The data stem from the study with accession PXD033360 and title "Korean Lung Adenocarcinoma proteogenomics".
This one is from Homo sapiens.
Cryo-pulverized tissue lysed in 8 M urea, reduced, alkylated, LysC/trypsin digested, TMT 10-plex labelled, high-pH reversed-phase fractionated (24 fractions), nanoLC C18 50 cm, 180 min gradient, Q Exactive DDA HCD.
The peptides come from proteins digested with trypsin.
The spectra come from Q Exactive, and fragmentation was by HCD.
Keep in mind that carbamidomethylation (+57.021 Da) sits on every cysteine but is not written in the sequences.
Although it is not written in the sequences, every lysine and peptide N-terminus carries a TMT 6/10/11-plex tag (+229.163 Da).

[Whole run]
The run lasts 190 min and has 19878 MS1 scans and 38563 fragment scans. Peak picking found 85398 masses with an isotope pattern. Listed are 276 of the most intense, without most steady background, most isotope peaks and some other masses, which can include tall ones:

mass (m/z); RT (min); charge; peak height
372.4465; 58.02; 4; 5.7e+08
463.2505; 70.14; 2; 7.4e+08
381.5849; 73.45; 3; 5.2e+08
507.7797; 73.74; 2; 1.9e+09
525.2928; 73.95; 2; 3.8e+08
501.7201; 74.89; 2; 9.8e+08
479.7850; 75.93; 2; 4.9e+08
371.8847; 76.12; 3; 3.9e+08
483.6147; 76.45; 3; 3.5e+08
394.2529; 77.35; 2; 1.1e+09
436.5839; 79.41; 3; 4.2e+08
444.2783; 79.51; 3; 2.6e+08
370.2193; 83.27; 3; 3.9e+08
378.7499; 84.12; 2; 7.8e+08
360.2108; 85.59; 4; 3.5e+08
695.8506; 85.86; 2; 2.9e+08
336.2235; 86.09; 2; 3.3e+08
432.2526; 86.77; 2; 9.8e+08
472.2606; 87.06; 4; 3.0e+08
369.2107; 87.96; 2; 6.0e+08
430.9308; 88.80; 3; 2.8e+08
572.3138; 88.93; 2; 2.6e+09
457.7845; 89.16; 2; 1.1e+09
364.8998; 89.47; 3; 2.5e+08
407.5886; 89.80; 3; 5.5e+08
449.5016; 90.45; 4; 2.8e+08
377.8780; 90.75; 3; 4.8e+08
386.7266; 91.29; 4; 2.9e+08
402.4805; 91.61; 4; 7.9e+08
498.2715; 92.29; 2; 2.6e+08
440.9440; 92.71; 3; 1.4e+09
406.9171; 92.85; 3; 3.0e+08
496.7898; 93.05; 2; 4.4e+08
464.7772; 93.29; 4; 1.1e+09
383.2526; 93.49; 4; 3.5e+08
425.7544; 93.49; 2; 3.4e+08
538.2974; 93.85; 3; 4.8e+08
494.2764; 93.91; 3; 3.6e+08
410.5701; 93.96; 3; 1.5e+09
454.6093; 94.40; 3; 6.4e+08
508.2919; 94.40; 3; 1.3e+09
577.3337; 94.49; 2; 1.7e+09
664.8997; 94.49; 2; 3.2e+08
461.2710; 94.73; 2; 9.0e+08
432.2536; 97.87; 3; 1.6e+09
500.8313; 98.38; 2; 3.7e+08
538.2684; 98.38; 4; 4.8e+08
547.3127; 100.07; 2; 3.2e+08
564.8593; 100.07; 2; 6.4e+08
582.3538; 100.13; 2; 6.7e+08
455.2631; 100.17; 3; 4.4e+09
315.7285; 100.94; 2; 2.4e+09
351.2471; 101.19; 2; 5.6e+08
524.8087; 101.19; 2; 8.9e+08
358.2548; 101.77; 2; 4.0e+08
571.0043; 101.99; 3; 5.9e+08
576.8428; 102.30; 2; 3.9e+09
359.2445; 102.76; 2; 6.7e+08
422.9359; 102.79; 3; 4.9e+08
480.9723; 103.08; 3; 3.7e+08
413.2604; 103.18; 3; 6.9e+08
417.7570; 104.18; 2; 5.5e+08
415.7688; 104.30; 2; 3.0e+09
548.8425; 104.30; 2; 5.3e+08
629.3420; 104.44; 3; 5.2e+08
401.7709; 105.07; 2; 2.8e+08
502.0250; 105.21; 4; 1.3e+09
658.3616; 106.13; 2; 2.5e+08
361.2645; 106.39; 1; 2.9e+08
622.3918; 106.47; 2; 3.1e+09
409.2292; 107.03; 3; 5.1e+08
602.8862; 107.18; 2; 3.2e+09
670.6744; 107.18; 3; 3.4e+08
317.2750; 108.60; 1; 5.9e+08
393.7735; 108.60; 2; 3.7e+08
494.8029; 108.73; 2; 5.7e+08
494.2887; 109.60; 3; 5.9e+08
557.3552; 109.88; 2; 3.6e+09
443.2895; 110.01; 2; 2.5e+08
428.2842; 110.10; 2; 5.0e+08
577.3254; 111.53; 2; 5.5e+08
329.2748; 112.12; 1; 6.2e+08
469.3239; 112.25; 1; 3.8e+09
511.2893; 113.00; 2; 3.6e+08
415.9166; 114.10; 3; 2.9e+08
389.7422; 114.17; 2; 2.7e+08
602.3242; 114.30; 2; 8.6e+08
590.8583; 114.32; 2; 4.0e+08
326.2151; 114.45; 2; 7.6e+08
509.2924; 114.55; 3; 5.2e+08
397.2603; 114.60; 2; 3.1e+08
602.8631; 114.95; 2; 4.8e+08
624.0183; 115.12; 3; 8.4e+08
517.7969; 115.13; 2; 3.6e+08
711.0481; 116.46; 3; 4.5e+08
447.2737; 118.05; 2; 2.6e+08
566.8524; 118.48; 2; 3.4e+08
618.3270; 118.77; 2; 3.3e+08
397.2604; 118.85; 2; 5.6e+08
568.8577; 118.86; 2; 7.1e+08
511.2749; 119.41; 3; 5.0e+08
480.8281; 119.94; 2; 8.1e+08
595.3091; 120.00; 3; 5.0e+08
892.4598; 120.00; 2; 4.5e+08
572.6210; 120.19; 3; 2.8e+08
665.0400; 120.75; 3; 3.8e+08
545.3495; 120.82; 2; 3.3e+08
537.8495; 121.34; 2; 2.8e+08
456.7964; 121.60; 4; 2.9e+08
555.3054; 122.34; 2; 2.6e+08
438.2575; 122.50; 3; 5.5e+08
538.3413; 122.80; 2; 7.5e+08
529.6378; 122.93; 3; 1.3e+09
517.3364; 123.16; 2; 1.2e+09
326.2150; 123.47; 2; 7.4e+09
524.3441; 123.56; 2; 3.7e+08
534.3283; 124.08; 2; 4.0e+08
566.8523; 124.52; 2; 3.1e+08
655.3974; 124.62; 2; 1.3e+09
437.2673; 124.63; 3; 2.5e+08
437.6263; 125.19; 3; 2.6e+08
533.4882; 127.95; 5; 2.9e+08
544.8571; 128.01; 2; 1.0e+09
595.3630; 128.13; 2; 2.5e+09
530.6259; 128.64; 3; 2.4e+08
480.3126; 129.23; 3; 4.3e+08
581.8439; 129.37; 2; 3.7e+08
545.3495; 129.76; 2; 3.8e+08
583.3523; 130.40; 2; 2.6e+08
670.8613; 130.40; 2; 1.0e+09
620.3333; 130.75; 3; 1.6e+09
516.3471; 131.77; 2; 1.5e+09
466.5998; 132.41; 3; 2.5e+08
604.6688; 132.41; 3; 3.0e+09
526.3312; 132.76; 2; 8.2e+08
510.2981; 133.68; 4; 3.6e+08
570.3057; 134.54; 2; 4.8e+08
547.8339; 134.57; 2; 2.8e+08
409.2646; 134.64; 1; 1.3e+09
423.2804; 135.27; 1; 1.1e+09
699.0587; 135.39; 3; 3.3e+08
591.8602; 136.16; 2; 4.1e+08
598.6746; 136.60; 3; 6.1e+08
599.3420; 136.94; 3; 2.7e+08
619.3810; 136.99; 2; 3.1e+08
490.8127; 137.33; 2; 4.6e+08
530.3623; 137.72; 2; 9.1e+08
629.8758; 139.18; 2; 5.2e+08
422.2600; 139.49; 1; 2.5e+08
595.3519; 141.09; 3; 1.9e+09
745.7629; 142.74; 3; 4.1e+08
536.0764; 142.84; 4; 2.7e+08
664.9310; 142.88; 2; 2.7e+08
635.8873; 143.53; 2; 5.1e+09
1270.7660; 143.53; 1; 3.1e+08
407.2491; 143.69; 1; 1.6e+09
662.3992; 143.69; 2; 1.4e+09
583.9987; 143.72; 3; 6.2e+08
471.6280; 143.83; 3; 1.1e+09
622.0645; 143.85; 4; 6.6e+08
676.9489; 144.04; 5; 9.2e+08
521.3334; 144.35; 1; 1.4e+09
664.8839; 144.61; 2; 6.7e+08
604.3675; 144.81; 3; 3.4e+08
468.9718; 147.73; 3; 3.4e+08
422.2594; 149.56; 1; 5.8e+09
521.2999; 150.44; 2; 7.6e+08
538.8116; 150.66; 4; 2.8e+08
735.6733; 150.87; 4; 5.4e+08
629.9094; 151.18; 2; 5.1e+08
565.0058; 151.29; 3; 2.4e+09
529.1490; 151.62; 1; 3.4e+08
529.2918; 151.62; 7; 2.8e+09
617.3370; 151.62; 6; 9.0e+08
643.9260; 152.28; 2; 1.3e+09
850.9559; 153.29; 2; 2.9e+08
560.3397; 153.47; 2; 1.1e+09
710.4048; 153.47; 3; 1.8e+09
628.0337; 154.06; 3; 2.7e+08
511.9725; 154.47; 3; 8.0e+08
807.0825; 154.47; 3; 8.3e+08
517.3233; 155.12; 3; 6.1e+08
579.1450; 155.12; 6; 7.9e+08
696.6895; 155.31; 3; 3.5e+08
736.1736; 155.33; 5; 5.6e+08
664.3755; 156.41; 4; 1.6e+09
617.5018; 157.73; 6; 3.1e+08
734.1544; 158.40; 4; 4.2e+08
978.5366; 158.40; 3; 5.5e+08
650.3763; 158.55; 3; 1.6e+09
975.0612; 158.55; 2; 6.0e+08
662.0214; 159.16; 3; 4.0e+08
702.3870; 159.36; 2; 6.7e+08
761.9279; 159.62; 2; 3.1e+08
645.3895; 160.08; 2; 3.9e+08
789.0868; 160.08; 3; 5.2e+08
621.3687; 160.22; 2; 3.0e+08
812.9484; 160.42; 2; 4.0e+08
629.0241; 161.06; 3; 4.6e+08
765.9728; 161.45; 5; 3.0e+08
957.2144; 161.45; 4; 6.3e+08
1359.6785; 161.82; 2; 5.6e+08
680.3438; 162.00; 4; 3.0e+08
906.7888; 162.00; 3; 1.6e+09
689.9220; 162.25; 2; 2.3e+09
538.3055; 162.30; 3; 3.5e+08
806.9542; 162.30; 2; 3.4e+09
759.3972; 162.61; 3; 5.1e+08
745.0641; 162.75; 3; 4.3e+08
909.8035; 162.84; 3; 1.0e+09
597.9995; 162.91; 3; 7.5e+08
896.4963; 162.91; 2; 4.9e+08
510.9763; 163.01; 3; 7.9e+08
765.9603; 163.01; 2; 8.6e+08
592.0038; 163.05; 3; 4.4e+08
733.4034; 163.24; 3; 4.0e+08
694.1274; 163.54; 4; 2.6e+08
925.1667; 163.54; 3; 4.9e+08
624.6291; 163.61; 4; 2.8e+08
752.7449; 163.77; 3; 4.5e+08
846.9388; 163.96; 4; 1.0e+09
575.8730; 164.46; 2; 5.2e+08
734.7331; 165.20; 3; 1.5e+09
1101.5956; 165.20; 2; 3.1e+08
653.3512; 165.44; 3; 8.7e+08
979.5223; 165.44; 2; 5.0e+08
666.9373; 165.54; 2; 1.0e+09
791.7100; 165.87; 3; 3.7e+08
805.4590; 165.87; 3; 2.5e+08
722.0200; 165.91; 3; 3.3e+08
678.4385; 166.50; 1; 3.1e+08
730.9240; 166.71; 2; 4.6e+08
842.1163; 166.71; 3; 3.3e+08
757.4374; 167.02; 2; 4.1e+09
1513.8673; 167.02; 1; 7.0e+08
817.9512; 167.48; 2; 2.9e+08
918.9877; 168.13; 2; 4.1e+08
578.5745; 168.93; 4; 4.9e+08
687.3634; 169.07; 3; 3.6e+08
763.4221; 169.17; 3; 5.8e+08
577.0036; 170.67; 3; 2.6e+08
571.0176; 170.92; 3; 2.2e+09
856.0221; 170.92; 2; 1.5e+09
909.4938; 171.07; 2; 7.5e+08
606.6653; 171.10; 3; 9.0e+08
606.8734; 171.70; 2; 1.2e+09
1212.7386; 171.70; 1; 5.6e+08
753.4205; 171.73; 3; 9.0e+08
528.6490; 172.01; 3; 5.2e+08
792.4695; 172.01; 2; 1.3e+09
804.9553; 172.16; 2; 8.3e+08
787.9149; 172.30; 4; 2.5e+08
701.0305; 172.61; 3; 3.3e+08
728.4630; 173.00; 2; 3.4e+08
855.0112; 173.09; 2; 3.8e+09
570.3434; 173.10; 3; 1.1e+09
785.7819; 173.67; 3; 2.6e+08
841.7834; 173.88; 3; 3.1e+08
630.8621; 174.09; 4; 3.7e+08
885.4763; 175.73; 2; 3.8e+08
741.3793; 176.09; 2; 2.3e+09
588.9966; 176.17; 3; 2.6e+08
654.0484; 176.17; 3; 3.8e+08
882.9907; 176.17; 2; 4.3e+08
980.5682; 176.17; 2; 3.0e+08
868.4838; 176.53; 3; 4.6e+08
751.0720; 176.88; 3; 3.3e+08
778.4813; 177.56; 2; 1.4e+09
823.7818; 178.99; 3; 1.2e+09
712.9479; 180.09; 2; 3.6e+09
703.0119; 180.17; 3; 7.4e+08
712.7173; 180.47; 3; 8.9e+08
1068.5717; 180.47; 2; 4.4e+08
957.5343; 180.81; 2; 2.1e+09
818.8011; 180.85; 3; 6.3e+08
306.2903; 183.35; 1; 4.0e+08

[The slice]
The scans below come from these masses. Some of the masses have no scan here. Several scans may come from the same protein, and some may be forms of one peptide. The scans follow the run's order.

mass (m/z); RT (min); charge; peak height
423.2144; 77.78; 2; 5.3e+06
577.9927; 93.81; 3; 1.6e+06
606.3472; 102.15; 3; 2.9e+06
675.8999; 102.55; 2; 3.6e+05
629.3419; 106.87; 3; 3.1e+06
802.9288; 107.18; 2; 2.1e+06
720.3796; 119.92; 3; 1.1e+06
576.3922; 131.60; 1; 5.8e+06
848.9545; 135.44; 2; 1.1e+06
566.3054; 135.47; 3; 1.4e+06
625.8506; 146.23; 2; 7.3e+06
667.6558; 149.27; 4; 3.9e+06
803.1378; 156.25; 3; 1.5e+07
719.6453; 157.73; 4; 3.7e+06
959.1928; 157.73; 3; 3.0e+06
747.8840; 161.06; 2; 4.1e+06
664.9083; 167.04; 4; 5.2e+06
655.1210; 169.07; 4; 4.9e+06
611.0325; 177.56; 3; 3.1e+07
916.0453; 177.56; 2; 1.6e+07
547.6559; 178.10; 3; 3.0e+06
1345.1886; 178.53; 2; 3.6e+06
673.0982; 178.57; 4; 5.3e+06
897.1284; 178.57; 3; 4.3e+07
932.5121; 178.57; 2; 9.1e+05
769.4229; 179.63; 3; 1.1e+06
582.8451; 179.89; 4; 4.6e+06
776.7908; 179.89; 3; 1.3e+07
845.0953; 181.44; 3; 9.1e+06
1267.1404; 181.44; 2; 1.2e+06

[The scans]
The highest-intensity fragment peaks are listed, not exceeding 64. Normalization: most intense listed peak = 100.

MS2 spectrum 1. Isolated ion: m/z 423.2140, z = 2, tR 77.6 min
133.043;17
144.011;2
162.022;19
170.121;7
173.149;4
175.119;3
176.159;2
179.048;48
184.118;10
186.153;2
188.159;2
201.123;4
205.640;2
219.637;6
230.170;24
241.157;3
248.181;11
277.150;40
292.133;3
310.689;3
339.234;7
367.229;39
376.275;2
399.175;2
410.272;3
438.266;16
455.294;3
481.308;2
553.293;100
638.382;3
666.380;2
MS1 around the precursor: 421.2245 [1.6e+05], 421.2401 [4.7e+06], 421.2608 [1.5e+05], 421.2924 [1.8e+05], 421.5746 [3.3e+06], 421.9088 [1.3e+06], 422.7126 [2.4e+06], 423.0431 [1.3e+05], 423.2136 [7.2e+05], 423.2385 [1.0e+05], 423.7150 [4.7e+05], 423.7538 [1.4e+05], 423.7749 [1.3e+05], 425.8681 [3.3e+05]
Candidate: no reliable match

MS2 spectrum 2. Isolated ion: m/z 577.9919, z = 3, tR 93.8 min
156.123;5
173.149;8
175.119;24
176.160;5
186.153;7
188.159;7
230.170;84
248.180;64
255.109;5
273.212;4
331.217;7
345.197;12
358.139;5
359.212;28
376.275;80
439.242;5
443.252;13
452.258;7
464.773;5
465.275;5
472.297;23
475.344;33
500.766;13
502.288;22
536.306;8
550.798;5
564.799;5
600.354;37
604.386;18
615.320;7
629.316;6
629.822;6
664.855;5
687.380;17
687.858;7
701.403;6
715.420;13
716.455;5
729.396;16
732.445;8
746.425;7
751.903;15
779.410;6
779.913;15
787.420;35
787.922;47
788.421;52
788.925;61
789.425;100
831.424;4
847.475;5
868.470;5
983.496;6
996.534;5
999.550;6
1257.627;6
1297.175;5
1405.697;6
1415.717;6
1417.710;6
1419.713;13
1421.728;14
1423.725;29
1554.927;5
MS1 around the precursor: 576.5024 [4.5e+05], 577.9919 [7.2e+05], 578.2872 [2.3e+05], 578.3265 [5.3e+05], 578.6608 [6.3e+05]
Candidate: ELQERDQEVK
Chance of being right: 99%
Other possibilities: none
Fragment annotation: 376.275 [y1]; 475.344 [y2]; 604.386 [y3]; 732.445 [y4]; 847.475 [y5]; 502.288 [y6++]; 687.380 [y9++]; 359.212 [b1]; 472.297 [b2]; 600.354 [b3]; 729.396 [b4]; 443.252 [b5++]; 500.766 [b6++]; 564.799 [b7++]; 1257.627 [b8]; 629.316 [b8++]; 715.420 [y4-NH3]; 868.470 [b5-NH3]; 983.496 [b6-NH3]; 331.217 [a1]; 701.403 [a4]; 230.170 [cleaved tag]; 629.822 [b8++ M+1]

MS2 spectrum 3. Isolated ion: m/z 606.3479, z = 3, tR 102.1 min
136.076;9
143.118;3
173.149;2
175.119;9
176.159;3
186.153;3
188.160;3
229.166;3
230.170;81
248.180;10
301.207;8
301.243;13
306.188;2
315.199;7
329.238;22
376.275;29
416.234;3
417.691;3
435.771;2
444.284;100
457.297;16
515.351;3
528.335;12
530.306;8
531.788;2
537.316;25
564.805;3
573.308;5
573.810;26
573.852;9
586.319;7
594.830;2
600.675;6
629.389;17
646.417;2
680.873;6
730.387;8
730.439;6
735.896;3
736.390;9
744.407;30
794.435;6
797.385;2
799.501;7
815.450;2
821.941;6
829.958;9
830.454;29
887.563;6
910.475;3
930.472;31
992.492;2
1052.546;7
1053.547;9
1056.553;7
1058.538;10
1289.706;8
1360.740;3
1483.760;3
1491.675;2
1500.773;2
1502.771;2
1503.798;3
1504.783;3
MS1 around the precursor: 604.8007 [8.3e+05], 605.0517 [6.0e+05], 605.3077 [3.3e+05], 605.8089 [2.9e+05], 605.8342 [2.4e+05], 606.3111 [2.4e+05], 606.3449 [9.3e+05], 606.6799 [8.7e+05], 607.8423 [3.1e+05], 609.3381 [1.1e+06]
Candidate: VQATDADAGLNRK
Chance of being right: 99%
Other possibilities: none
Fragment annotation: 376.275 [y1]; 646.417 [y3]; 887.563 [y6]; 444.284 [y6++]; 537.316 [y8++]; 594.830 [y9++]; 1289.706 [y10]; 1360.740 [y11]; 680.873 [y11++]; 329.238 [b1]; 457.297 [b2]; 528.335 [b3]; 744.407 [b5]; 815.450 [b6]; 930.472 [b7]; 1058.538 [b9]; 515.351 [y2-NH3]; 315.199 [y3-NH3++]; 799.501 [y5-NH3]; 435.771 [y6-NH3++]; 586.319 [y9-NH3++]; 735.896 [y12-H2O++]; 736.390 [y12-NH3++]; 301.243 [a1]; 600.675 [precursor-NH3+++]; 230.170 [cleaved tag]

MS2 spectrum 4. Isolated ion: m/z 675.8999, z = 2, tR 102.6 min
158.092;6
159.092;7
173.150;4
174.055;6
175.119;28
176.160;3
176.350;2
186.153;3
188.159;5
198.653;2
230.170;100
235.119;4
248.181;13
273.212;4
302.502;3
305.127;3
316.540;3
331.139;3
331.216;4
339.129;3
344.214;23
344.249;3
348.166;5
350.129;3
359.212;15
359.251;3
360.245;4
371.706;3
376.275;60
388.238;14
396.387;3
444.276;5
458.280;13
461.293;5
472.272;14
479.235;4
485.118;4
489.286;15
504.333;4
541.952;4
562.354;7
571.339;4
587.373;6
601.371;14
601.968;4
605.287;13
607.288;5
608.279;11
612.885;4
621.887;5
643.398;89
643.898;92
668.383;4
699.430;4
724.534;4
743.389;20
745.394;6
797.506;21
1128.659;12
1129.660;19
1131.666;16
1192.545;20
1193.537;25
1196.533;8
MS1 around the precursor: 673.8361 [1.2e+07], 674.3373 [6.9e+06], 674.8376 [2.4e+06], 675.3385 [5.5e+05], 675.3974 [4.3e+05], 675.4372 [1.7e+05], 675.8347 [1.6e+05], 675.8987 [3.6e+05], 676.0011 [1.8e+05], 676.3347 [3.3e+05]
Candidate: not identified

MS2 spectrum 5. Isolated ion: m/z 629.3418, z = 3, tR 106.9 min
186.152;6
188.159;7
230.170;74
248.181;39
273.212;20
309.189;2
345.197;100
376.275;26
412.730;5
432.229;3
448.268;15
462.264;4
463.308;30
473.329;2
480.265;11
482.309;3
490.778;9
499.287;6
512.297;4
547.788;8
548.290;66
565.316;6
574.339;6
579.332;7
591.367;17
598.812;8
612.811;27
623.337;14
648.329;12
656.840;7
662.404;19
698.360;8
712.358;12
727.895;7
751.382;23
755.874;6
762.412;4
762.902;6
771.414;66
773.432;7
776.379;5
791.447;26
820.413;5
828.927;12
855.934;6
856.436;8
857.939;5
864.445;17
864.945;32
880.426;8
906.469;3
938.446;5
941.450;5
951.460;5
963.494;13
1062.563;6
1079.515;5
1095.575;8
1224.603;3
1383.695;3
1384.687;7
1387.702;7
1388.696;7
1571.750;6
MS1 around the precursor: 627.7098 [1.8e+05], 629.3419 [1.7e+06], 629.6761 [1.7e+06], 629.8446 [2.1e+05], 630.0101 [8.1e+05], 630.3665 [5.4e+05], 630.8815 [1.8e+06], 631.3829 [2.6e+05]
Candidate: unknown

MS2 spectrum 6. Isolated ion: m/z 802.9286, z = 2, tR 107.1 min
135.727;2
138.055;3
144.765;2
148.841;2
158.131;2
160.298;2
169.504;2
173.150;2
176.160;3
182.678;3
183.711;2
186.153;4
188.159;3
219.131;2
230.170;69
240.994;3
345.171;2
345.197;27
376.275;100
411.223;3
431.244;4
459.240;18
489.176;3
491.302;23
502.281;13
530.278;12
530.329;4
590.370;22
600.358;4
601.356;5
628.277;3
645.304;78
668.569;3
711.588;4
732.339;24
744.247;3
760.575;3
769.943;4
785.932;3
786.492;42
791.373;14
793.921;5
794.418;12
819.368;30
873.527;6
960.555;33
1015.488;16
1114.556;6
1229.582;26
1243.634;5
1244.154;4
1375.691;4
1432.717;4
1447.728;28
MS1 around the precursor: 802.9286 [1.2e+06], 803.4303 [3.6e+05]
Candidate: DNADSSPVVDK
Chance of being right: 99%
Other possibilities: none
Fragment annotation: 376.275 [y1]; 491.302 [y2]; 590.370 [y3]; 786.492 [y5]; 873.527 [y6]; 960.555 [y7]; 345.197 [b1]; 459.240 [b2]; 530.278 [b3]; 645.304 [b4]; 732.339 [b5]; 819.368 [b6]; 1015.488 [b8]; 1114.556 [b9]; 1229.582 [b10]; 1243.634 [y10-NH3]; 628.277 [b4-NH3]; 431.244 [a2]; 502.281 [a3]; 791.373 [a6]; 793.921 [precursor-H2O++]; 794.418 [precursor-NH3++]; 411.223 [PVVD internal]; 230.170 [cleaved tag]

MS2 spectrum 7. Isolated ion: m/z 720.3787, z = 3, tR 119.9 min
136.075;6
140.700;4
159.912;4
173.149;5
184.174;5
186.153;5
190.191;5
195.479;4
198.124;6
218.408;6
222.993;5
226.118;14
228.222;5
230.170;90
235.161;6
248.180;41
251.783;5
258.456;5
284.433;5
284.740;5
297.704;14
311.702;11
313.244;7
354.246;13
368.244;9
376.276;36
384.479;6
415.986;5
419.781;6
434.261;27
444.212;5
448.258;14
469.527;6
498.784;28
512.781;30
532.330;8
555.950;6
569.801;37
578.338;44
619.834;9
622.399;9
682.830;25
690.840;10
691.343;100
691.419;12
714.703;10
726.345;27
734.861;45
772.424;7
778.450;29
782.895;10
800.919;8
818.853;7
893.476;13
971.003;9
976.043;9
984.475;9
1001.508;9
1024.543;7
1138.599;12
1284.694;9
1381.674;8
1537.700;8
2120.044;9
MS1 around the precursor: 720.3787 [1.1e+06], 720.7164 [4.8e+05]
Candidate: no peptide assigned

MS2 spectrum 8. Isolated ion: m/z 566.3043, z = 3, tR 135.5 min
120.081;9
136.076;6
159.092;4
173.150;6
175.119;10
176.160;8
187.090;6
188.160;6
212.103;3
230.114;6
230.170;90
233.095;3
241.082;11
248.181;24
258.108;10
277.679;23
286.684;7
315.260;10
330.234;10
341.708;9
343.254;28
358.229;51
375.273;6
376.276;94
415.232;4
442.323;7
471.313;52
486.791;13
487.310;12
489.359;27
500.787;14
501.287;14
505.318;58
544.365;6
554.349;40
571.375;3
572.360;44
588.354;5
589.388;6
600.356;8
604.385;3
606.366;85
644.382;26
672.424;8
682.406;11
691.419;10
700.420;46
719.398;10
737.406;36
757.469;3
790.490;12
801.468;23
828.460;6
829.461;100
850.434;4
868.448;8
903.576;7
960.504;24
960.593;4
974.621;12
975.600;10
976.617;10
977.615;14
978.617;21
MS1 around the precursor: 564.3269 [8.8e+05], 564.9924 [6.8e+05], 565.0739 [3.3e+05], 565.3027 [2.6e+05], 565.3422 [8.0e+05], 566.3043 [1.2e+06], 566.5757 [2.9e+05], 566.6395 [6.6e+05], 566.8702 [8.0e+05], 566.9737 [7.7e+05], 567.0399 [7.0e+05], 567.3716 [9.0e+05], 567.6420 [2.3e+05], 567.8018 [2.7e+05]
Candidate: QLTQEMMTEK
Chance of being right: 99%
Other possibilities: none
Fragment annotation: 376.276 [y1]; 505.318 [y2]; 606.366 [y3]; 737.406 [y4]; 868.448 [y5]; 358.229 [b1]; 471.313 [b2]; 572.360 [b3]; 700.420 [b4]; 829.461 [b5]; 960.504 [b6]; 487.310 [y2-H2O]; 588.354 [y3-H2O]; 719.398 [y4-H2O]; 850.434 [y5-H2O]; 554.349 [b3-H2O]; 682.406 [b4-H2O]; 330.234 [a1]; 544.365 [a3]; 672.424 [a4]; 801.468 [a5]; 212.103 [TQ-H2O internal]; 230.114 [TQ internal]; 233.095 [MT internal]; 258.108 [QE internal]; 230.170 [cleaved tag]

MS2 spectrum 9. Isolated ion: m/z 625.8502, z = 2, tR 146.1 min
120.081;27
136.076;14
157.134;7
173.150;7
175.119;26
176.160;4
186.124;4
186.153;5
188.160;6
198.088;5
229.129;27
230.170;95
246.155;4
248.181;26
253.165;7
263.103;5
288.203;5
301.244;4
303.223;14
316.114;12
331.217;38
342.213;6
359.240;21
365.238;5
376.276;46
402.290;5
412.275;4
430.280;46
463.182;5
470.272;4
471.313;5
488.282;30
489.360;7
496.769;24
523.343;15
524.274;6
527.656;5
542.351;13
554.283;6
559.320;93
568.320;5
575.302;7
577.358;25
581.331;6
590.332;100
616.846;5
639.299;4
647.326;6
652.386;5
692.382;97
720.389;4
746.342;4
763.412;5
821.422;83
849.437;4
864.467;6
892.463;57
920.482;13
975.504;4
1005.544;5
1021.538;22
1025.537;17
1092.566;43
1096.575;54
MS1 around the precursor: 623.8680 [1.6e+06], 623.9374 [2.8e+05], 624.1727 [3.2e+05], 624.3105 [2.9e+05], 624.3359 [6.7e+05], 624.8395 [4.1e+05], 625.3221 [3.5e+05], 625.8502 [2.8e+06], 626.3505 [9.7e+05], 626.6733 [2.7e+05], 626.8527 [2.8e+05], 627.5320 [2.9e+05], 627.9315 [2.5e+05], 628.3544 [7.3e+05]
Candidate: TVFDEAIRA
Chance of being right: 99%
Other possibilities: none
Fragment annotation: 246.155 [y2]; 359.240 [y3]; 559.320 [y5]; 920.482 [y8]; 331.217 [b1]; 577.358 [b3]; 692.382 [b4]; 821.422 [b5]; 892.463 [b6]; 1005.544 [b7]; 581.331 [b8++]; 229.129 [y2-NH3]; 342.213 [y3-NH3]; 412.275 [b2-H2O]; 303.223 [a1]; 402.290 [a2]; 864.467 [a6]; 616.846 [precursor-H2O++]; 263.103 [FD internal]; 316.114 [DEA internal]; 463.182 [FDEA internal]; 470.272 [EAIR internal]; 120.081 [immonium F]; 230.170 [cleaved tag]

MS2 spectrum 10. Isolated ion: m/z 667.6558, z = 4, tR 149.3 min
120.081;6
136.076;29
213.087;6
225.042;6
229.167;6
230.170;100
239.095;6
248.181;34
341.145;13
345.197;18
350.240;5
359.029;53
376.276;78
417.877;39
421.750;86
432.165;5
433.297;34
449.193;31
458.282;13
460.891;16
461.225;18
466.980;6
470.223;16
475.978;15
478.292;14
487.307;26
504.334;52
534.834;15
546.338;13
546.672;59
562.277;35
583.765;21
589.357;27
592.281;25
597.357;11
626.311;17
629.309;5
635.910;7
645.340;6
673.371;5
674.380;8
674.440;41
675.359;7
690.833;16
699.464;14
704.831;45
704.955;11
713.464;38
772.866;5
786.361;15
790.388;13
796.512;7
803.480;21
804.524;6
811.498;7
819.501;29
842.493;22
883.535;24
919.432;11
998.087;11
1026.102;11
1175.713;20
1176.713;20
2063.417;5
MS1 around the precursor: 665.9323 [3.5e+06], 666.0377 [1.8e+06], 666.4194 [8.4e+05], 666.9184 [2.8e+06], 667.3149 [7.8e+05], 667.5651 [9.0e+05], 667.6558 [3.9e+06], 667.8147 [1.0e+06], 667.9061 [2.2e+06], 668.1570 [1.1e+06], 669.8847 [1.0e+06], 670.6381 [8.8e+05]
Candidate: REVIDLLKPDQVEGIQK
Chance of being right: 99%
Other possibilities: none
Fragment annotation: 376.276 [y1]; 504.334 [y2]; 674.440 [y4]; 803.480 [y5]; 842.493 [b5]; 421.750 [b5++]; 478.292 [b6++]; 534.834 [b7++]; 713.464 [b8++]; 475.978 [b8+++]; 819.501 [b10++]; 546.672 [b10+++]; 883.535 [b11++]; 589.357 [b11+++]; 1026.102 [b14++]; 487.307 [y2-NH3]; 597.357 [b3-NH3]; 704.955 [b8-NH3++]; 213.087 [PD internal]; 341.145 [PDQ internal]; 699.464 [DLLK internal]; 230.170 [cleaved tag]

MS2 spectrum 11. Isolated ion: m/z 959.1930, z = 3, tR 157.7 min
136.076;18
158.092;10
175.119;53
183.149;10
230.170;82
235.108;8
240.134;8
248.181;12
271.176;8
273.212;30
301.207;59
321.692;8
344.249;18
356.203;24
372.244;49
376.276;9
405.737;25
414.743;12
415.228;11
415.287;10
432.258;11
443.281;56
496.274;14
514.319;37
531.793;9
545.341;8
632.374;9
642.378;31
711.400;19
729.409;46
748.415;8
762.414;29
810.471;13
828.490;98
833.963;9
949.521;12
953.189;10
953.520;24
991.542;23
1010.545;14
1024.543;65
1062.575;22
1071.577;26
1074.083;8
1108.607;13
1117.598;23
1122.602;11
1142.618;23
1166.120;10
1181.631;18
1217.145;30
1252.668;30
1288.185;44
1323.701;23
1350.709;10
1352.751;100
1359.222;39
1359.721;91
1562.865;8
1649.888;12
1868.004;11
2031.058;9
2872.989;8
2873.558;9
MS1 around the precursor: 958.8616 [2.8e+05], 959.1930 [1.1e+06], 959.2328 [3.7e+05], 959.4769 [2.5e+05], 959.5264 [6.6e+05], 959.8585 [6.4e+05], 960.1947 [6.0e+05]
Candidate: AAAAQSVYAFSARPLAGGEPVSLGSLR
Chance of being right: 99%
Other possibilities: none
Fragment annotation: 175.119 [y1]; 432.258 [y4]; 545.341 [y5]; 632.374 [y6]; 1071.577 [y11]; 1142.618 [y12]; 1352.751 [y14]; 833.963 [y17++]; 1074.083 [y21++]; 1117.598 [y22++]; 1181.631 [y23++]; 1217.145 [y24++]; 1252.668 [y25++]; 1288.185 [y26++]; 301.207 [b1]; 372.244 [b2]; 443.281 [b3]; 514.319 [b4]; 642.378 [b5]; 729.409 [b6]; 991.542 [b8]; 1062.575 [b9]; 762.414 [b13++]; 1024.543 [b19++]; 1122.602 [b21++]; 1166.120 [b22++]; 158.092 [y1-NH3]; 271.176 [y2-NH3]; 415.228 [y4-NH3]; 1562.865 [y16-NH3]; 1649.888 [y17-NH3]; 1868.004 [y19-NH3]; 711.400 [b6-H2O]; 810.471 [b7-H2O]; 2031.058 [b19-NH3]; 273.212 [a1]; 344.249 [a2]; 415.287 [a3]; 953.189 [precursor-H2O+++]; 953.520 [precursor-NH3+++]; 235.108 [YA internal]; 136.076 [immonium Y]; 230.170 [cleaved tag]

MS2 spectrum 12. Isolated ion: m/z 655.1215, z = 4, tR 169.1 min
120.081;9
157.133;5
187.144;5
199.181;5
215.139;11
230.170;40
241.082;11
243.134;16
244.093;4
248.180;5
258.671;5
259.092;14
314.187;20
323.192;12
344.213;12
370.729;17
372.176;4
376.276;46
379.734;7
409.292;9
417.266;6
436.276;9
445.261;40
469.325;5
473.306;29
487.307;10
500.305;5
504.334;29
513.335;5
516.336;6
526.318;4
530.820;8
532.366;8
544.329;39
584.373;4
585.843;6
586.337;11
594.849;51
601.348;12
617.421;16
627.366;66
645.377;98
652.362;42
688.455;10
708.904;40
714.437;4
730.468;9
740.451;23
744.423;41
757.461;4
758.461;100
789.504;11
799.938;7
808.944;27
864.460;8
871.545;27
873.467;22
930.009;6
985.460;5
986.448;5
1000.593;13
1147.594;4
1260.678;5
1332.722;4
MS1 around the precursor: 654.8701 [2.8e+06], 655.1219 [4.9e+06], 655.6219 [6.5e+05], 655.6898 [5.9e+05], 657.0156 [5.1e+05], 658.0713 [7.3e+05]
Candidate: NTVTLLEEALDQDRTALQK via the M+1 peak
Chance of being right: 99%
Other possibilities: none
Fragment annotation: 376.276 [y1]; 504.334 [y2]; 617.421 [y3]; 688.455 [y4]; 789.504 [y5]; 473.306 [y6++]; 530.820 [y7++]; 594.849 [y8++]; 652.362 [y9++]; 708.904 [y10++]; 744.423 [y11++]; 808.944 [y12++]; 873.467 [y13++]; 930.009 [y14++]; 344.213 [b1]; 445.261 [b2]; 544.329 [b3]; 645.377 [b4]; 758.461 [b5]; 871.545 [b6]; 1000.593 [b7]; 487.307 [y2-NH3]; 585.843 [y8-H2O++]; 586.337 [y8-NH3++]; 799.938 [y12-H2O++]; 864.460 [y13-H2O++]; 526.318 [b3-H2O]; 627.366 [b4-H2O]; 740.451 [b5-H2O]; 417.266 [a2]; 516.336 [a3]; 730.468 [a5]; 187.144 [TL-CO internal]; 215.139 [TL internal]; 241.082 [EE-H2O internal]; 243.134 [LE internal]; 244.093 [DQ internal]; 259.092 [EE internal]; 372.176 [LEE internal]; 230.170 [cleaved tag]

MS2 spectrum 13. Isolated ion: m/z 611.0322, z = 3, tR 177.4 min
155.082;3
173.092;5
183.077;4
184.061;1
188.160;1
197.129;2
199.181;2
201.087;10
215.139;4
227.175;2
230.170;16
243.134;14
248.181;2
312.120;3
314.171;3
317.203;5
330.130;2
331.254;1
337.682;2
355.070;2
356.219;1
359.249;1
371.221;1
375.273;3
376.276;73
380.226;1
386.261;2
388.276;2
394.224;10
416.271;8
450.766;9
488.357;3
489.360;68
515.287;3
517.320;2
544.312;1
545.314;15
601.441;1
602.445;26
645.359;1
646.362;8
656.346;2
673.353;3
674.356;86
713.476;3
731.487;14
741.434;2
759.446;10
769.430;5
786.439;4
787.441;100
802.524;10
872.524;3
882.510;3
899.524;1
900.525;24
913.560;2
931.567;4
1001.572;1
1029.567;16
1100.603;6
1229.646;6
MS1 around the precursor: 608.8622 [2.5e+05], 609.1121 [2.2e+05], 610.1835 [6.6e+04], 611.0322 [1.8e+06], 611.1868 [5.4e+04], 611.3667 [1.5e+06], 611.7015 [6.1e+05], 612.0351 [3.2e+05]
Candidate: SVEELLEAELLK
Chance of being right: 99%
Other possibilities: none
Fragment annotation: 376.276 [y1]; 489.360 [y2]; 602.445 [y3]; 731.487 [y4]; 802.524 [y5]; 931.567 [y6]; 317.203 [b1]; 416.271 [b2]; 545.314 [b3]; 674.356 [b4]; 787.441 [b5]; 900.525 [b6]; 1029.567 [b7]; 1100.603 [b8]; 1229.646 [b9]; 359.249 [y1-NH3]; 713.476 [y4-H2O]; 913.560 [y6-H2O]; 656.346 [b4-H2O]; 769.430 [b5-H2O]; 882.510 [b6-H2O]; 388.276 [a2]; 517.320 [a3]; 646.362 [a4]; 759.446 [a5]; 872.524 [a6]; 1001.572 [a7]; 173.092 [EA-CO internal]; 183.077 [EA-H2O internal]; 199.181 [LL-CO internal]; 201.087 [EA internal]; 215.139 [EL-CO internal]; 227.175 [LL internal]; 243.134 [EL internal]; 312.120 [EAE-H2O internal]; 314.171 [LEA internal]; 330.130 [EAE internal]; 356.219 [ELL internal]; 230.170 [cleaved tag]

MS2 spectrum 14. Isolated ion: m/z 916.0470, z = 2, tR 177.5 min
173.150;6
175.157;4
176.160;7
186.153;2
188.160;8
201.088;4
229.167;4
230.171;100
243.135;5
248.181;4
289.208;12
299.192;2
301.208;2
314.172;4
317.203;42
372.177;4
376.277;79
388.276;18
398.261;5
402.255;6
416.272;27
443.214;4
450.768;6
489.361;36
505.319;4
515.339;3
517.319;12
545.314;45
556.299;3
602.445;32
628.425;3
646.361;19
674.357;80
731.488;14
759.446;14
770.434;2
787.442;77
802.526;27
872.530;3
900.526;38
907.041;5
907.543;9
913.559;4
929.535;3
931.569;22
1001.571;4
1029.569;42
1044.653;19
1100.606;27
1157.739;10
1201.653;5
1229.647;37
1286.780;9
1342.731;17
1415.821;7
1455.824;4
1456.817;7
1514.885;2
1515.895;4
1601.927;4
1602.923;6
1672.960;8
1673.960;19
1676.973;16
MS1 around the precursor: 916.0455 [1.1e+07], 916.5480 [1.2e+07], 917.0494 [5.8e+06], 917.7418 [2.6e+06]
The same neutral mass as scan 13, at another charge and at about the same time. Shared peaks include scan 13's b8, b9, y1, y2, y3, y4, y5 and y6.
Candidate: SVEELLEAELLK
Chance of being right: 99%
Other possibilities: none
Fragment annotation: 376.277 [y1]; 489.361 [y2]; 602.445 [y3]; 731.488 [y4]; 802.526 [y5]; 931.569 [y6]; 1044.653 [y7]; 1157.739 [y8]; 1286.780 [y9]; 1415.821 [y10]; 1514.885 [y11]; 317.203 [b1]; 416.272 [b2]; 545.314 [b3]; 674.357 [b4]; 787.442 [b5]; 900.526 [b6]; 1029.569 [b7]; 1100.606 [b8]; 1229.647 [b9]; 1342.731 [b10]; 1455.824 [b11]; 913.559 [y6-H2O]; 398.261 [b2-H2O]; 289.208 [a1]; 388.276 [a2]; 517.319 [a3]; 646.361 [a4]; 759.446 [a5]; 872.530 [a6]; 1001.571 [a7]; 1201.653 [a9]; 907.041 [precursor-H2O++]; 201.088 [EA internal]; 243.135 [EL internal]; 314.172 [LEA internal]; 372.177 [EEL internal]; 443.214 [LEAE internal]; 230.171 [cleaved tag]; 907.543 [precursor-H2O++ M+1]; 1456.817 [b11 M+1]

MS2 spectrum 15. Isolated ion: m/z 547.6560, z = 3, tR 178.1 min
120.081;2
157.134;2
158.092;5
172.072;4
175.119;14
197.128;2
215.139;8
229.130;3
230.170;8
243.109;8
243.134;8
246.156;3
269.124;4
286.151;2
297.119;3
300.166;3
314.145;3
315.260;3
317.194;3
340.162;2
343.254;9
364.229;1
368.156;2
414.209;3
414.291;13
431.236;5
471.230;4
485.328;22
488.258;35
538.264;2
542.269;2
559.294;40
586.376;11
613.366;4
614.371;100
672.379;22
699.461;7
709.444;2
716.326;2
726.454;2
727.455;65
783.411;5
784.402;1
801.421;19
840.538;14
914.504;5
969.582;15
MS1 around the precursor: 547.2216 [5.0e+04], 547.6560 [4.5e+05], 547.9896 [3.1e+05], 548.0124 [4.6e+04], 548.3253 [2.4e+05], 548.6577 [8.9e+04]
Candidate: no confident match

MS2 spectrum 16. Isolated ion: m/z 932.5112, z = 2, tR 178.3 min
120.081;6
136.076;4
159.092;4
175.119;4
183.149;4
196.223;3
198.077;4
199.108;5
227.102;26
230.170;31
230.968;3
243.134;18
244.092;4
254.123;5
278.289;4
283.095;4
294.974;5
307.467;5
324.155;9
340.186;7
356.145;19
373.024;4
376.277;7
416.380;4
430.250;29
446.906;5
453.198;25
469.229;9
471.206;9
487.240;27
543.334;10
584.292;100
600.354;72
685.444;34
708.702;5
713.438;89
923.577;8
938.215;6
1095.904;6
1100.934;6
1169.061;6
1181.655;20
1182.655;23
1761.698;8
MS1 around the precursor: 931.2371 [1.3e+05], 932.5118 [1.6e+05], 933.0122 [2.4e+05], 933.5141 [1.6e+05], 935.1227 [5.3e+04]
Candidate: AELGIPLEEVPPEEI
Chance of being right: 99%
Other possibilities: none
Fragment annotation: 487.240 [y4]; 584.292 [y5]; 430.250 [b2]; 543.334 [b3]; 600.354 [b4]; 713.438 [b5]; 923.577 [b7]; 1181.655 [b9]; 243.134 [y2-H2O]; 469.229 [y4-H2O]; 685.444 [a5]; 199.108 [PE-CO internal]; 227.102 [PE internal]; 324.155 [PPE internal]; 340.186 [PLE internal]; 356.145 [PEE internal]; 453.198 [PPEE internal]; 230.170 [cleaved tag]; 1182.655 [b9 M+1]

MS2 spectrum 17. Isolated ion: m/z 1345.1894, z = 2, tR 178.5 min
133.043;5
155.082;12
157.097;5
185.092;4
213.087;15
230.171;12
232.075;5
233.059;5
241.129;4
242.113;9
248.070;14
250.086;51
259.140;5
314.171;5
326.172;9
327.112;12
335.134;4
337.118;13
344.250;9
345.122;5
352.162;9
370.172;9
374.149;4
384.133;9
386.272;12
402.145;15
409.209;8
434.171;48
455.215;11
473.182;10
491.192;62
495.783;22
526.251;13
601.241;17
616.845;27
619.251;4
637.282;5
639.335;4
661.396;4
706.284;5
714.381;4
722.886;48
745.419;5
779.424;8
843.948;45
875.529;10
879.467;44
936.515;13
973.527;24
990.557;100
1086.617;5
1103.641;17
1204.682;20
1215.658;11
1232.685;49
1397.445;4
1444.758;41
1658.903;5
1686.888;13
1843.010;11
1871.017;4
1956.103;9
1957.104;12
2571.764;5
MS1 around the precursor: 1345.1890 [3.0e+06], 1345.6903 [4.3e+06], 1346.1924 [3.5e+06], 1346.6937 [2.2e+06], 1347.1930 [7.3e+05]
Candidate: RFQTIDIEPDIEALLSQGPSCA
Chance of being right: 99%
Other possibilities: none
Fragment annotation: 250.086 [y2]; 337.118 [y3]; 434.171 [y4]; 491.192 [y5]; 619.251 [y6]; 706.284 [y7]; 386.272 [b1]; 661.396 [b3]; 875.529 [b5]; 990.557 [b6]; 1103.641 [b7]; 1232.685 [b8]; 1444.758 [b10]; 779.424 [b11++]; 1686.888 [b12]; 843.948 [b12++]; 879.467 [b13++]; 1871.017 [b14]; 232.075 [y2-H2O]; 473.182 [y5-H2O]; 601.241 [y6-H2O]; 745.419 [b4-NH3]; 973.527 [b6-NH3]; 1086.617 [b7-NH3]; 1215.658 [b8-NH3]; 1204.682 [a8]; 1658.903 [a12]; 1843.010 [a14]; 155.082 [GP internal]; 157.097 [PS-CO internal]; 185.092 [PS internal]; 213.087 [PD internal]; 242.113 [GPS internal]; 248.070 [SC internal]; 314.171 [IEA internal]; 326.172 [PDI internal]; 327.112 [PSC-H2O internal]; 345.122 [PSC internal]; 370.172 [SQGP internal]; 402.145 [GPSC internal]; 455.215 [DIEP internal]; 526.251 [PDIEA internal]; 639.335 [PDIEAL internal]; 133.043 [immonium C(cam)]; 230.171 [cleaved tag]

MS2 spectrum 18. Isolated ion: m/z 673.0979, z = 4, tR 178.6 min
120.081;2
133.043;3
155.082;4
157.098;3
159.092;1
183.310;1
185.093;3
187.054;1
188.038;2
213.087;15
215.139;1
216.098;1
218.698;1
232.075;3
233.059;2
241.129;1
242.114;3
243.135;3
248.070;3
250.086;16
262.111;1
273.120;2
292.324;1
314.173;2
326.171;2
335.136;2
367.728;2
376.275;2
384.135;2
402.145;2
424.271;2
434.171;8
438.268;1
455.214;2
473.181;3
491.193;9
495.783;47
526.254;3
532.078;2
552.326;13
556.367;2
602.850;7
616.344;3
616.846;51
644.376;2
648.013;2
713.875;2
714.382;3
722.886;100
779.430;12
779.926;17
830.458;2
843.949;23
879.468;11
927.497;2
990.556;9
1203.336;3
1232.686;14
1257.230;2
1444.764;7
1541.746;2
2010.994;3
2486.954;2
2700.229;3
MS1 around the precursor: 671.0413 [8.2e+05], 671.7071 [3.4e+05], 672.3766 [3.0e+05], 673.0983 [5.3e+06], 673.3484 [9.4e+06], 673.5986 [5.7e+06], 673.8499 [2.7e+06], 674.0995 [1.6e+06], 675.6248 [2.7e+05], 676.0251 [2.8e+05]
The same neutral mass as scan 17, at another charge and at about the same time. The peaks in common include that scan's b8, b10, b11++, b12++, b13++, y2, y4 and y5.
Candidate: RFQTIDIEPDIEALLSQGPSCA
Chance of being right: 99%
Other possibilities: none
Fragment annotation: 250.086 [y2]; 434.171 [y4]; 491.193 [y5]; 438.268 [b5++]; 990.556 [b6]; 495.783 [b6++]; 552.326 [b7++]; 1232.686 [b8]; 616.846 [b8++]; 1444.764 [b10]; 722.886 [b10++]; 779.430 [b11++]; 843.949 [b12++]; 879.468 [b13++]; 232.075 [y2-H2O]; 473.181 [y5-H2O]; 644.376 [b3-NH3]; 713.875 [b10-H2O++]; 927.497 [b14-NH3++]; 155.082 [GP internal]; 157.098 [PS-CO internal]; 185.093 [PS internal]; 213.087 [PD internal]; 215.139 [TI internal]; 216.098 [SQ internal]; 242.114 [GPS internal]; 243.135 [IE internal]; 248.070 [SC internal]; 273.120 [SQG internal]; 314.173 [IEA internal]; 326.171 [PDI internal]; 402.145 [GPSC internal]; 455.214 [DIEP internal]; 526.254 [PDIEA internal]; 120.081 [immonium F]; 133.043 [immonium C(cam)]; 714.382 [b10-H2O++ M+1]; 779.926 [b11++ M+1]

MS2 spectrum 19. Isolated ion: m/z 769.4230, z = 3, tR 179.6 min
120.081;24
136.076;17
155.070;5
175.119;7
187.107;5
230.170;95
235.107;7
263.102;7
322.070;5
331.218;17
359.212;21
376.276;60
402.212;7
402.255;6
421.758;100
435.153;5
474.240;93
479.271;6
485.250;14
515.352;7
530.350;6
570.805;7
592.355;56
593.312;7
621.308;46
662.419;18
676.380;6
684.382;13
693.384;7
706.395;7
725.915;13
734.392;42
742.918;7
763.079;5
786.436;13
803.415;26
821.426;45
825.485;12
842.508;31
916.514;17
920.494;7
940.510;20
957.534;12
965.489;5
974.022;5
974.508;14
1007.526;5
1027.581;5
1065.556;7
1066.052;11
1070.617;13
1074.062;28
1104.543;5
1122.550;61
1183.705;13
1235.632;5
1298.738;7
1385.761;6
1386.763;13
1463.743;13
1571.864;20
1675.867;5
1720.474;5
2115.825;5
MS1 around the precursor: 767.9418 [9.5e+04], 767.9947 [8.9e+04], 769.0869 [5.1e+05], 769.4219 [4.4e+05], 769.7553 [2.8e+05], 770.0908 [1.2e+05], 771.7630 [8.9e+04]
Candidate: EDFLSVSDIIDYFRK via the M+1 peak
Chance of being right: 99%
Other possibilities: none
Fragment annotation: 376.276 [y1]; 842.508 [y4]; 421.758 [y4++]; 957.534 [y5]; 479.271 [y5++]; 1070.617 [y6]; 1183.705 [y7]; 592.355 [y7++]; 1298.738 [y8]; 1385.761 [y9]; 693.384 [y9++]; 742.918 [y10++]; 1571.864 [y11]; 786.436 [y11++]; 916.514 [y13++]; 974.022 [y14++]; 359.212 [b1]; 474.240 [b2]; 621.308 [b3]; 734.392 [b4]; 821.426 [b5]; 920.494 [b6]; 1007.526 [b7]; 1122.550 [b8]; 1235.632 [b9]; 1463.743 [b11]; 965.489 [b14++]; 515.352 [y2-NH3]; 662.419 [y3-NH3]; 825.485 [y4-NH3]; 940.510 [y5-NH3]; 684.382 [y9-H2O++]; 803.415 [b5-H2O]; 1104.543 [b8-H2O]; 331.218 [a1]; 593.312 [a3]; 706.395 [a4]; 763.079 [precursor-H2O+++]; 187.107 [SV internal]; 235.107 [DF-CO internal]; 263.102 [DF internal]; 120.081 [immonium F]; 136.076 [immonium Y]; 230.170 [cleaved tag]; 1386.763 [y9 M+1]

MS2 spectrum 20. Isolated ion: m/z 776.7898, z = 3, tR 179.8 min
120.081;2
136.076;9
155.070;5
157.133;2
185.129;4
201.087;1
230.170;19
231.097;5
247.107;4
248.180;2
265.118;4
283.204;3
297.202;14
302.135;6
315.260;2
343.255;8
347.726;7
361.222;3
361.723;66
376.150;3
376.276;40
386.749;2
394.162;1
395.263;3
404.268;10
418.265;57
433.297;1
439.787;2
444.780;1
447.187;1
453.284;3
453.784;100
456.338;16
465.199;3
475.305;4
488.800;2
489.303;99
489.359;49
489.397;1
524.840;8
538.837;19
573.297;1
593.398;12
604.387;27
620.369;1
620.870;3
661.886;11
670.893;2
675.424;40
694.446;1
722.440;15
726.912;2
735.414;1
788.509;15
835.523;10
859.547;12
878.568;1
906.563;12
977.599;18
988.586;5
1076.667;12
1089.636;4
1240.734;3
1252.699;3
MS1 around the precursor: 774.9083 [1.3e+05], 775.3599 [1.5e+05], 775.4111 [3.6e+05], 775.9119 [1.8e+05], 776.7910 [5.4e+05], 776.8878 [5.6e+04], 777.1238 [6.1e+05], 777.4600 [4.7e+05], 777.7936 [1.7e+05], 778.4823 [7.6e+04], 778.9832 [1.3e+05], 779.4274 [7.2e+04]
Candidate: LIHELAAVYTEAIADIK
Chance of being right: 99%
Other possibilities: none
Fragment annotation: 376.276 [y1]; 489.359 [y2]; 604.387 [y3]; 675.424 [y4]; 788.509 [y5]; 859.547 [y6]; 988.586 [y7]; 1089.636 [y8]; 1252.699 [y9]; 343.255 [b1]; 456.338 [b2]; 593.398 [b3]; 297.202 [b3++]; 722.440 [b4]; 361.723 [b4++]; 835.523 [b5]; 418.265 [b5++]; 906.563 [b6]; 453.784 [b6++]; 977.599 [b7]; 489.303 [b7++]; 1076.667 [b8]; 538.837 [b8++]; 620.369 [b9++]; 670.893 [b10++]; 735.414 [b11++]; 444.780 [b6-H2O++]; 661.886 [b10-H2O++]; 315.260 [a1]; 694.446 [a4]; 878.568 [a6]; 157.133 [LA-CO internal]; 185.129 [LA internal]; 201.087 [EA internal]; 231.097 [TE internal]; 247.107 [YT-H2O internal]; 265.118 [YT internal]; 302.135 [TEA internal]; 376.150 [YTE-H2O internal]; 394.162 [YTE internal]; 465.199 [YTEA internal]; 136.076 [immonium Y]; 230.170 [cleaved tag]

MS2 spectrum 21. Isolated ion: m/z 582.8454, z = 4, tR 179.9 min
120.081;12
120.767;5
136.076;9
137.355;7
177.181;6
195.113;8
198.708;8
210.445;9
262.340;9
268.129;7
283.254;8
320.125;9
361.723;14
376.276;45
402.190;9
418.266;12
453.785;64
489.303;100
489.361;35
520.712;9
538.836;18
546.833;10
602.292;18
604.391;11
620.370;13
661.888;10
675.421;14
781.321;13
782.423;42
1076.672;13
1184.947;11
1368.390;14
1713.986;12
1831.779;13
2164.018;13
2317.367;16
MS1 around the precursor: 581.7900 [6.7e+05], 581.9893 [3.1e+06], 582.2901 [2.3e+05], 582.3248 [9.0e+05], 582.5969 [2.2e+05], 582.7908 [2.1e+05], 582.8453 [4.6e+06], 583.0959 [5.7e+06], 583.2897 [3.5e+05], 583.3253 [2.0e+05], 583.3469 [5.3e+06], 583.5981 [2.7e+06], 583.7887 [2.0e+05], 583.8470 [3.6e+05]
Same neutral mass as scan 20, at another charge and at about the same time. The peaks in common include that scan's b7++, b8, b8++, b9++, y1, y2, y3 and y4.
Candidate: LIHELAAVYTEAIADIK
Chance of being right: 99%
Other possibilities: none
Fragment annotation: 376.276 [y1]; 489.361 [y2]; 604.391 [y3]; 675.421 [y4]; 361.723 [b4++]; 418.266 [b5++]; 453.785 [b6++]; 489.303 [b7++]; 1076.672 [b8]; 538.836 [b8++]; 620.370 [b9++]; 661.888 [b10-H2O++]; 136.076 [immonium Y]

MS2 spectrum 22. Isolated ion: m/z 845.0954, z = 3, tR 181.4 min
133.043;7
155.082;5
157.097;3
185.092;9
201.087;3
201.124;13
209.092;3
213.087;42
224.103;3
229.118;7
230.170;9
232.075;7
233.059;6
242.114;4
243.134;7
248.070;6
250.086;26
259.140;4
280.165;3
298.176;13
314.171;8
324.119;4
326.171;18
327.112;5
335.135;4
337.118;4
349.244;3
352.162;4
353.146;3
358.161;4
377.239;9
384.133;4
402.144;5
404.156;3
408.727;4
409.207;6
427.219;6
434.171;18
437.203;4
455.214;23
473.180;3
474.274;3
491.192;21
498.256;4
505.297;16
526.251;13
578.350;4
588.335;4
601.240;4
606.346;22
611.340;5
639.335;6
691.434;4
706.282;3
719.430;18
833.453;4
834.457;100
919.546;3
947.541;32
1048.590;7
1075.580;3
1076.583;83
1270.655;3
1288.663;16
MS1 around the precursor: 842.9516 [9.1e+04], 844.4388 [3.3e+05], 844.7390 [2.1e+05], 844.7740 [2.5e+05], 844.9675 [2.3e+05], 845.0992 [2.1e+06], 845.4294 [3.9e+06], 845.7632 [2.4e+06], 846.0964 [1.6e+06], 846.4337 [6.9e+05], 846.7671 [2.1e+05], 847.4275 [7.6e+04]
Compared with scan 18, the neutral mass is about 156.10 Da lighter. Recurring here: that scan's y2, y4 and y5. Moved by the same mass: that scan's b6 to 834.457 (b5 here), b8 to 1076.583 (b7 here), b10 to 1288.663 (b9 here).
Candidate: FQTIDIEPDIEALLSQGPSCA
Chance of being right: 99%
Other possibilities: none
Fragment annotation: 250.086 [y2]; 337.118 [y3]; 434.171 [y4]; 491.192 [y5]; 706.282 [y7]; 377.239 [b1]; 505.297 [b2]; 606.346 [b3]; 719.430 [b4]; 834.457 [b5]; 947.541 [b6]; 1076.583 [b7]; 1288.663 [b9]; 232.075 [y2-H2O]; 473.180 [y5-H2O]; 601.240 [y6-H2O]; 588.335 [b3-H2O]; 1270.655 [b9-H2O]; 349.244 [a1]; 578.350 [a3]; 691.434 [a4]; 919.546 [a6]; 1048.590 [a7]; 155.082 [GP internal]; 157.097 [PS-CO internal]; 185.092 [PS internal]; 201.087 [EA internal]; 201.124 [LS internal]; 213.087 [PD internal]; 224.103 [GPS-H2O internal]; 229.118 [ID internal]; 242.114 [GPS internal]; 243.134 [IE internal]; 248.070 [SC internal]; 314.171 [IEA internal]; 326.171 [PDI internal]; 358.161 [DIE internal]; 402.144 [GPSC internal]; 455.214 [DIEP internal]; 526.251 [PDIEA internal]; 639.335 [PDIEAL internal]; 133.043 [immonium C(cam)]; 230.170 [cleaved tag]

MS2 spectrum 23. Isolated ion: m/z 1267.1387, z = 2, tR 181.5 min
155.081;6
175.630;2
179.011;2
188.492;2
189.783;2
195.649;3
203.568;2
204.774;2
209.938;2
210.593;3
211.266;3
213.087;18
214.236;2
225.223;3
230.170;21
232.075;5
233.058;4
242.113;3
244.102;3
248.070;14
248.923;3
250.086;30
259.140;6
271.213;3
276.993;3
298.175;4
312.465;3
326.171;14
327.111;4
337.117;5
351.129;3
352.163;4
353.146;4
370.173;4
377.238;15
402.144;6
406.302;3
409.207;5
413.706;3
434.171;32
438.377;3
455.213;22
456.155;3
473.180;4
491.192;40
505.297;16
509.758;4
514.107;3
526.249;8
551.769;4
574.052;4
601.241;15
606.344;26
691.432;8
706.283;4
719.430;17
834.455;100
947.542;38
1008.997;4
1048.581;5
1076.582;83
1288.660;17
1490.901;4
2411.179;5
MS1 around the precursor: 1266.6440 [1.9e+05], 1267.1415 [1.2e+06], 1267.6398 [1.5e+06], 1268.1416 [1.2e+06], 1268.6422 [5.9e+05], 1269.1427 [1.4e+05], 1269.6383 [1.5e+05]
The same neutral mass as scan 22, at another charge and at about the same time. The peaks in common include that scan's b6, b7, b9, y2, y3, y4, y5 and y7.
Candidate: FQTIDIEPDIEALLSQGPSCA
Chance of being right: 99%
Other possibilities: none
Fragment annotation: 250.086 [y2]; 337.117 [y3]; 434.171 [y4]; 491.192 [y5]; 706.283 [y7]; 377.238 [b1]; 505.297 [b2]; 606.344 [b3]; 719.430 [b4]; 834.455 [b5]; 947.542 [b6]; 1076.582 [b7]; 1288.660 [b9]; 232.075 [y2-H2O]; 473.180 [y5-H2O]; 601.241 [y6-H2O]; 691.432 [a4]; 1048.581 [a7]; 155.081 [GP internal]; 213.087 [PD internal]; 242.113 [GPS internal]; 248.070 [SC internal]; 326.171 [PDI internal]; 370.173 [SQGP internal]; 402.144 [GPSC internal]; 455.213 [DIEP internal]; 526.249 [PDIEA internal]; 230.170 [cleaved tag]

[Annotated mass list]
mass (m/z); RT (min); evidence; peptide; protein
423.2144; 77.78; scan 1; unknown; -
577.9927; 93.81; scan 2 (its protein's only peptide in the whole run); ELQERDQEVK; CEP250 (rests on one peptide)
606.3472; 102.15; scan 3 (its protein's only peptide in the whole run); VQATDADAGLNRK; FAT1 (rests on one peptide)
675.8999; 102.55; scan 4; unknown; -
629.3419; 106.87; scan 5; unknown; -
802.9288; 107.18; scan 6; DNADSSPVVDK; KTN1
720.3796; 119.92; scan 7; unknown; -
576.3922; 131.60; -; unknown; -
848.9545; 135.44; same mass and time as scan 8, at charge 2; QLTQEMMTEK; KTN1
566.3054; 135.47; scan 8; QLTQEMMTEK; KTN1
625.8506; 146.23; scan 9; TVFDEAIRA; RAC1 (or a close relative)
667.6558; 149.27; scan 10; REVIDLLKPDQVEGIQK; KTN1
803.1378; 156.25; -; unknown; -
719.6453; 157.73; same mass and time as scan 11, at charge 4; AAAAQSVYAFSARPLAGGEPVSLGSLR; GPX1
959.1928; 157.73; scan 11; AAAAQSVYAFSARPLAGGEPVSLGSLR; GPX1
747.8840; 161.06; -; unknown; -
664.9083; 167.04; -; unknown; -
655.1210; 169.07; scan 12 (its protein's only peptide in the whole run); NTVTLLEEALDQDRTALQK via the M+1 peak; ASAP1 (rests on one peptide)
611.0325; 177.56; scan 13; SVEELLEAELLK; KTN1
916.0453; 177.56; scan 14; SVEELLEAELLK; KTN1
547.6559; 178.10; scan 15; unknown; -
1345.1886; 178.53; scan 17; RFQTIDIEPDIEALLSQGPSCA; GPX1
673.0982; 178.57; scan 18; RFQTIDIEPDIEALLSQGPSCA; GPX1
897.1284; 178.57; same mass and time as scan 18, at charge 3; RFQTIDIEPDIEALLSQGPSCA; GPX1
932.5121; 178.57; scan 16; AELGIPLEEVPPEEI; IDI1
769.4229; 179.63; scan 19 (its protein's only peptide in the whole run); EDFLSVSDIIDYFRK via the M+1 peak; LCP2 (rests on one peptide)
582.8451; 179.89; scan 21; LIHELAAVYTEAIADIK; SYMPK
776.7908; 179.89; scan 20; LIHELAAVYTEAIADIK; SYMPK
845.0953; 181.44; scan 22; FQTIDIEPDIEALLSQGPSCA; GPX1
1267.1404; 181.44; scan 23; FQTIDIEPDIEALLSQGPSCA; GPX1

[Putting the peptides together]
- Scans 6, 8, 10, 13 and 14: 4 peptides of Kinectin (KTN1, Q86UP2). These scans cover residues 238-265, 357-366 and 812-823 of its 1357 residues.
- Scans 11, 17, 18, 22 and 23: 3 peptides of Glutathione peroxidase 1 (GPX1, P07203). These scans cover residues 10-36 and 182-203 of its 203 residues.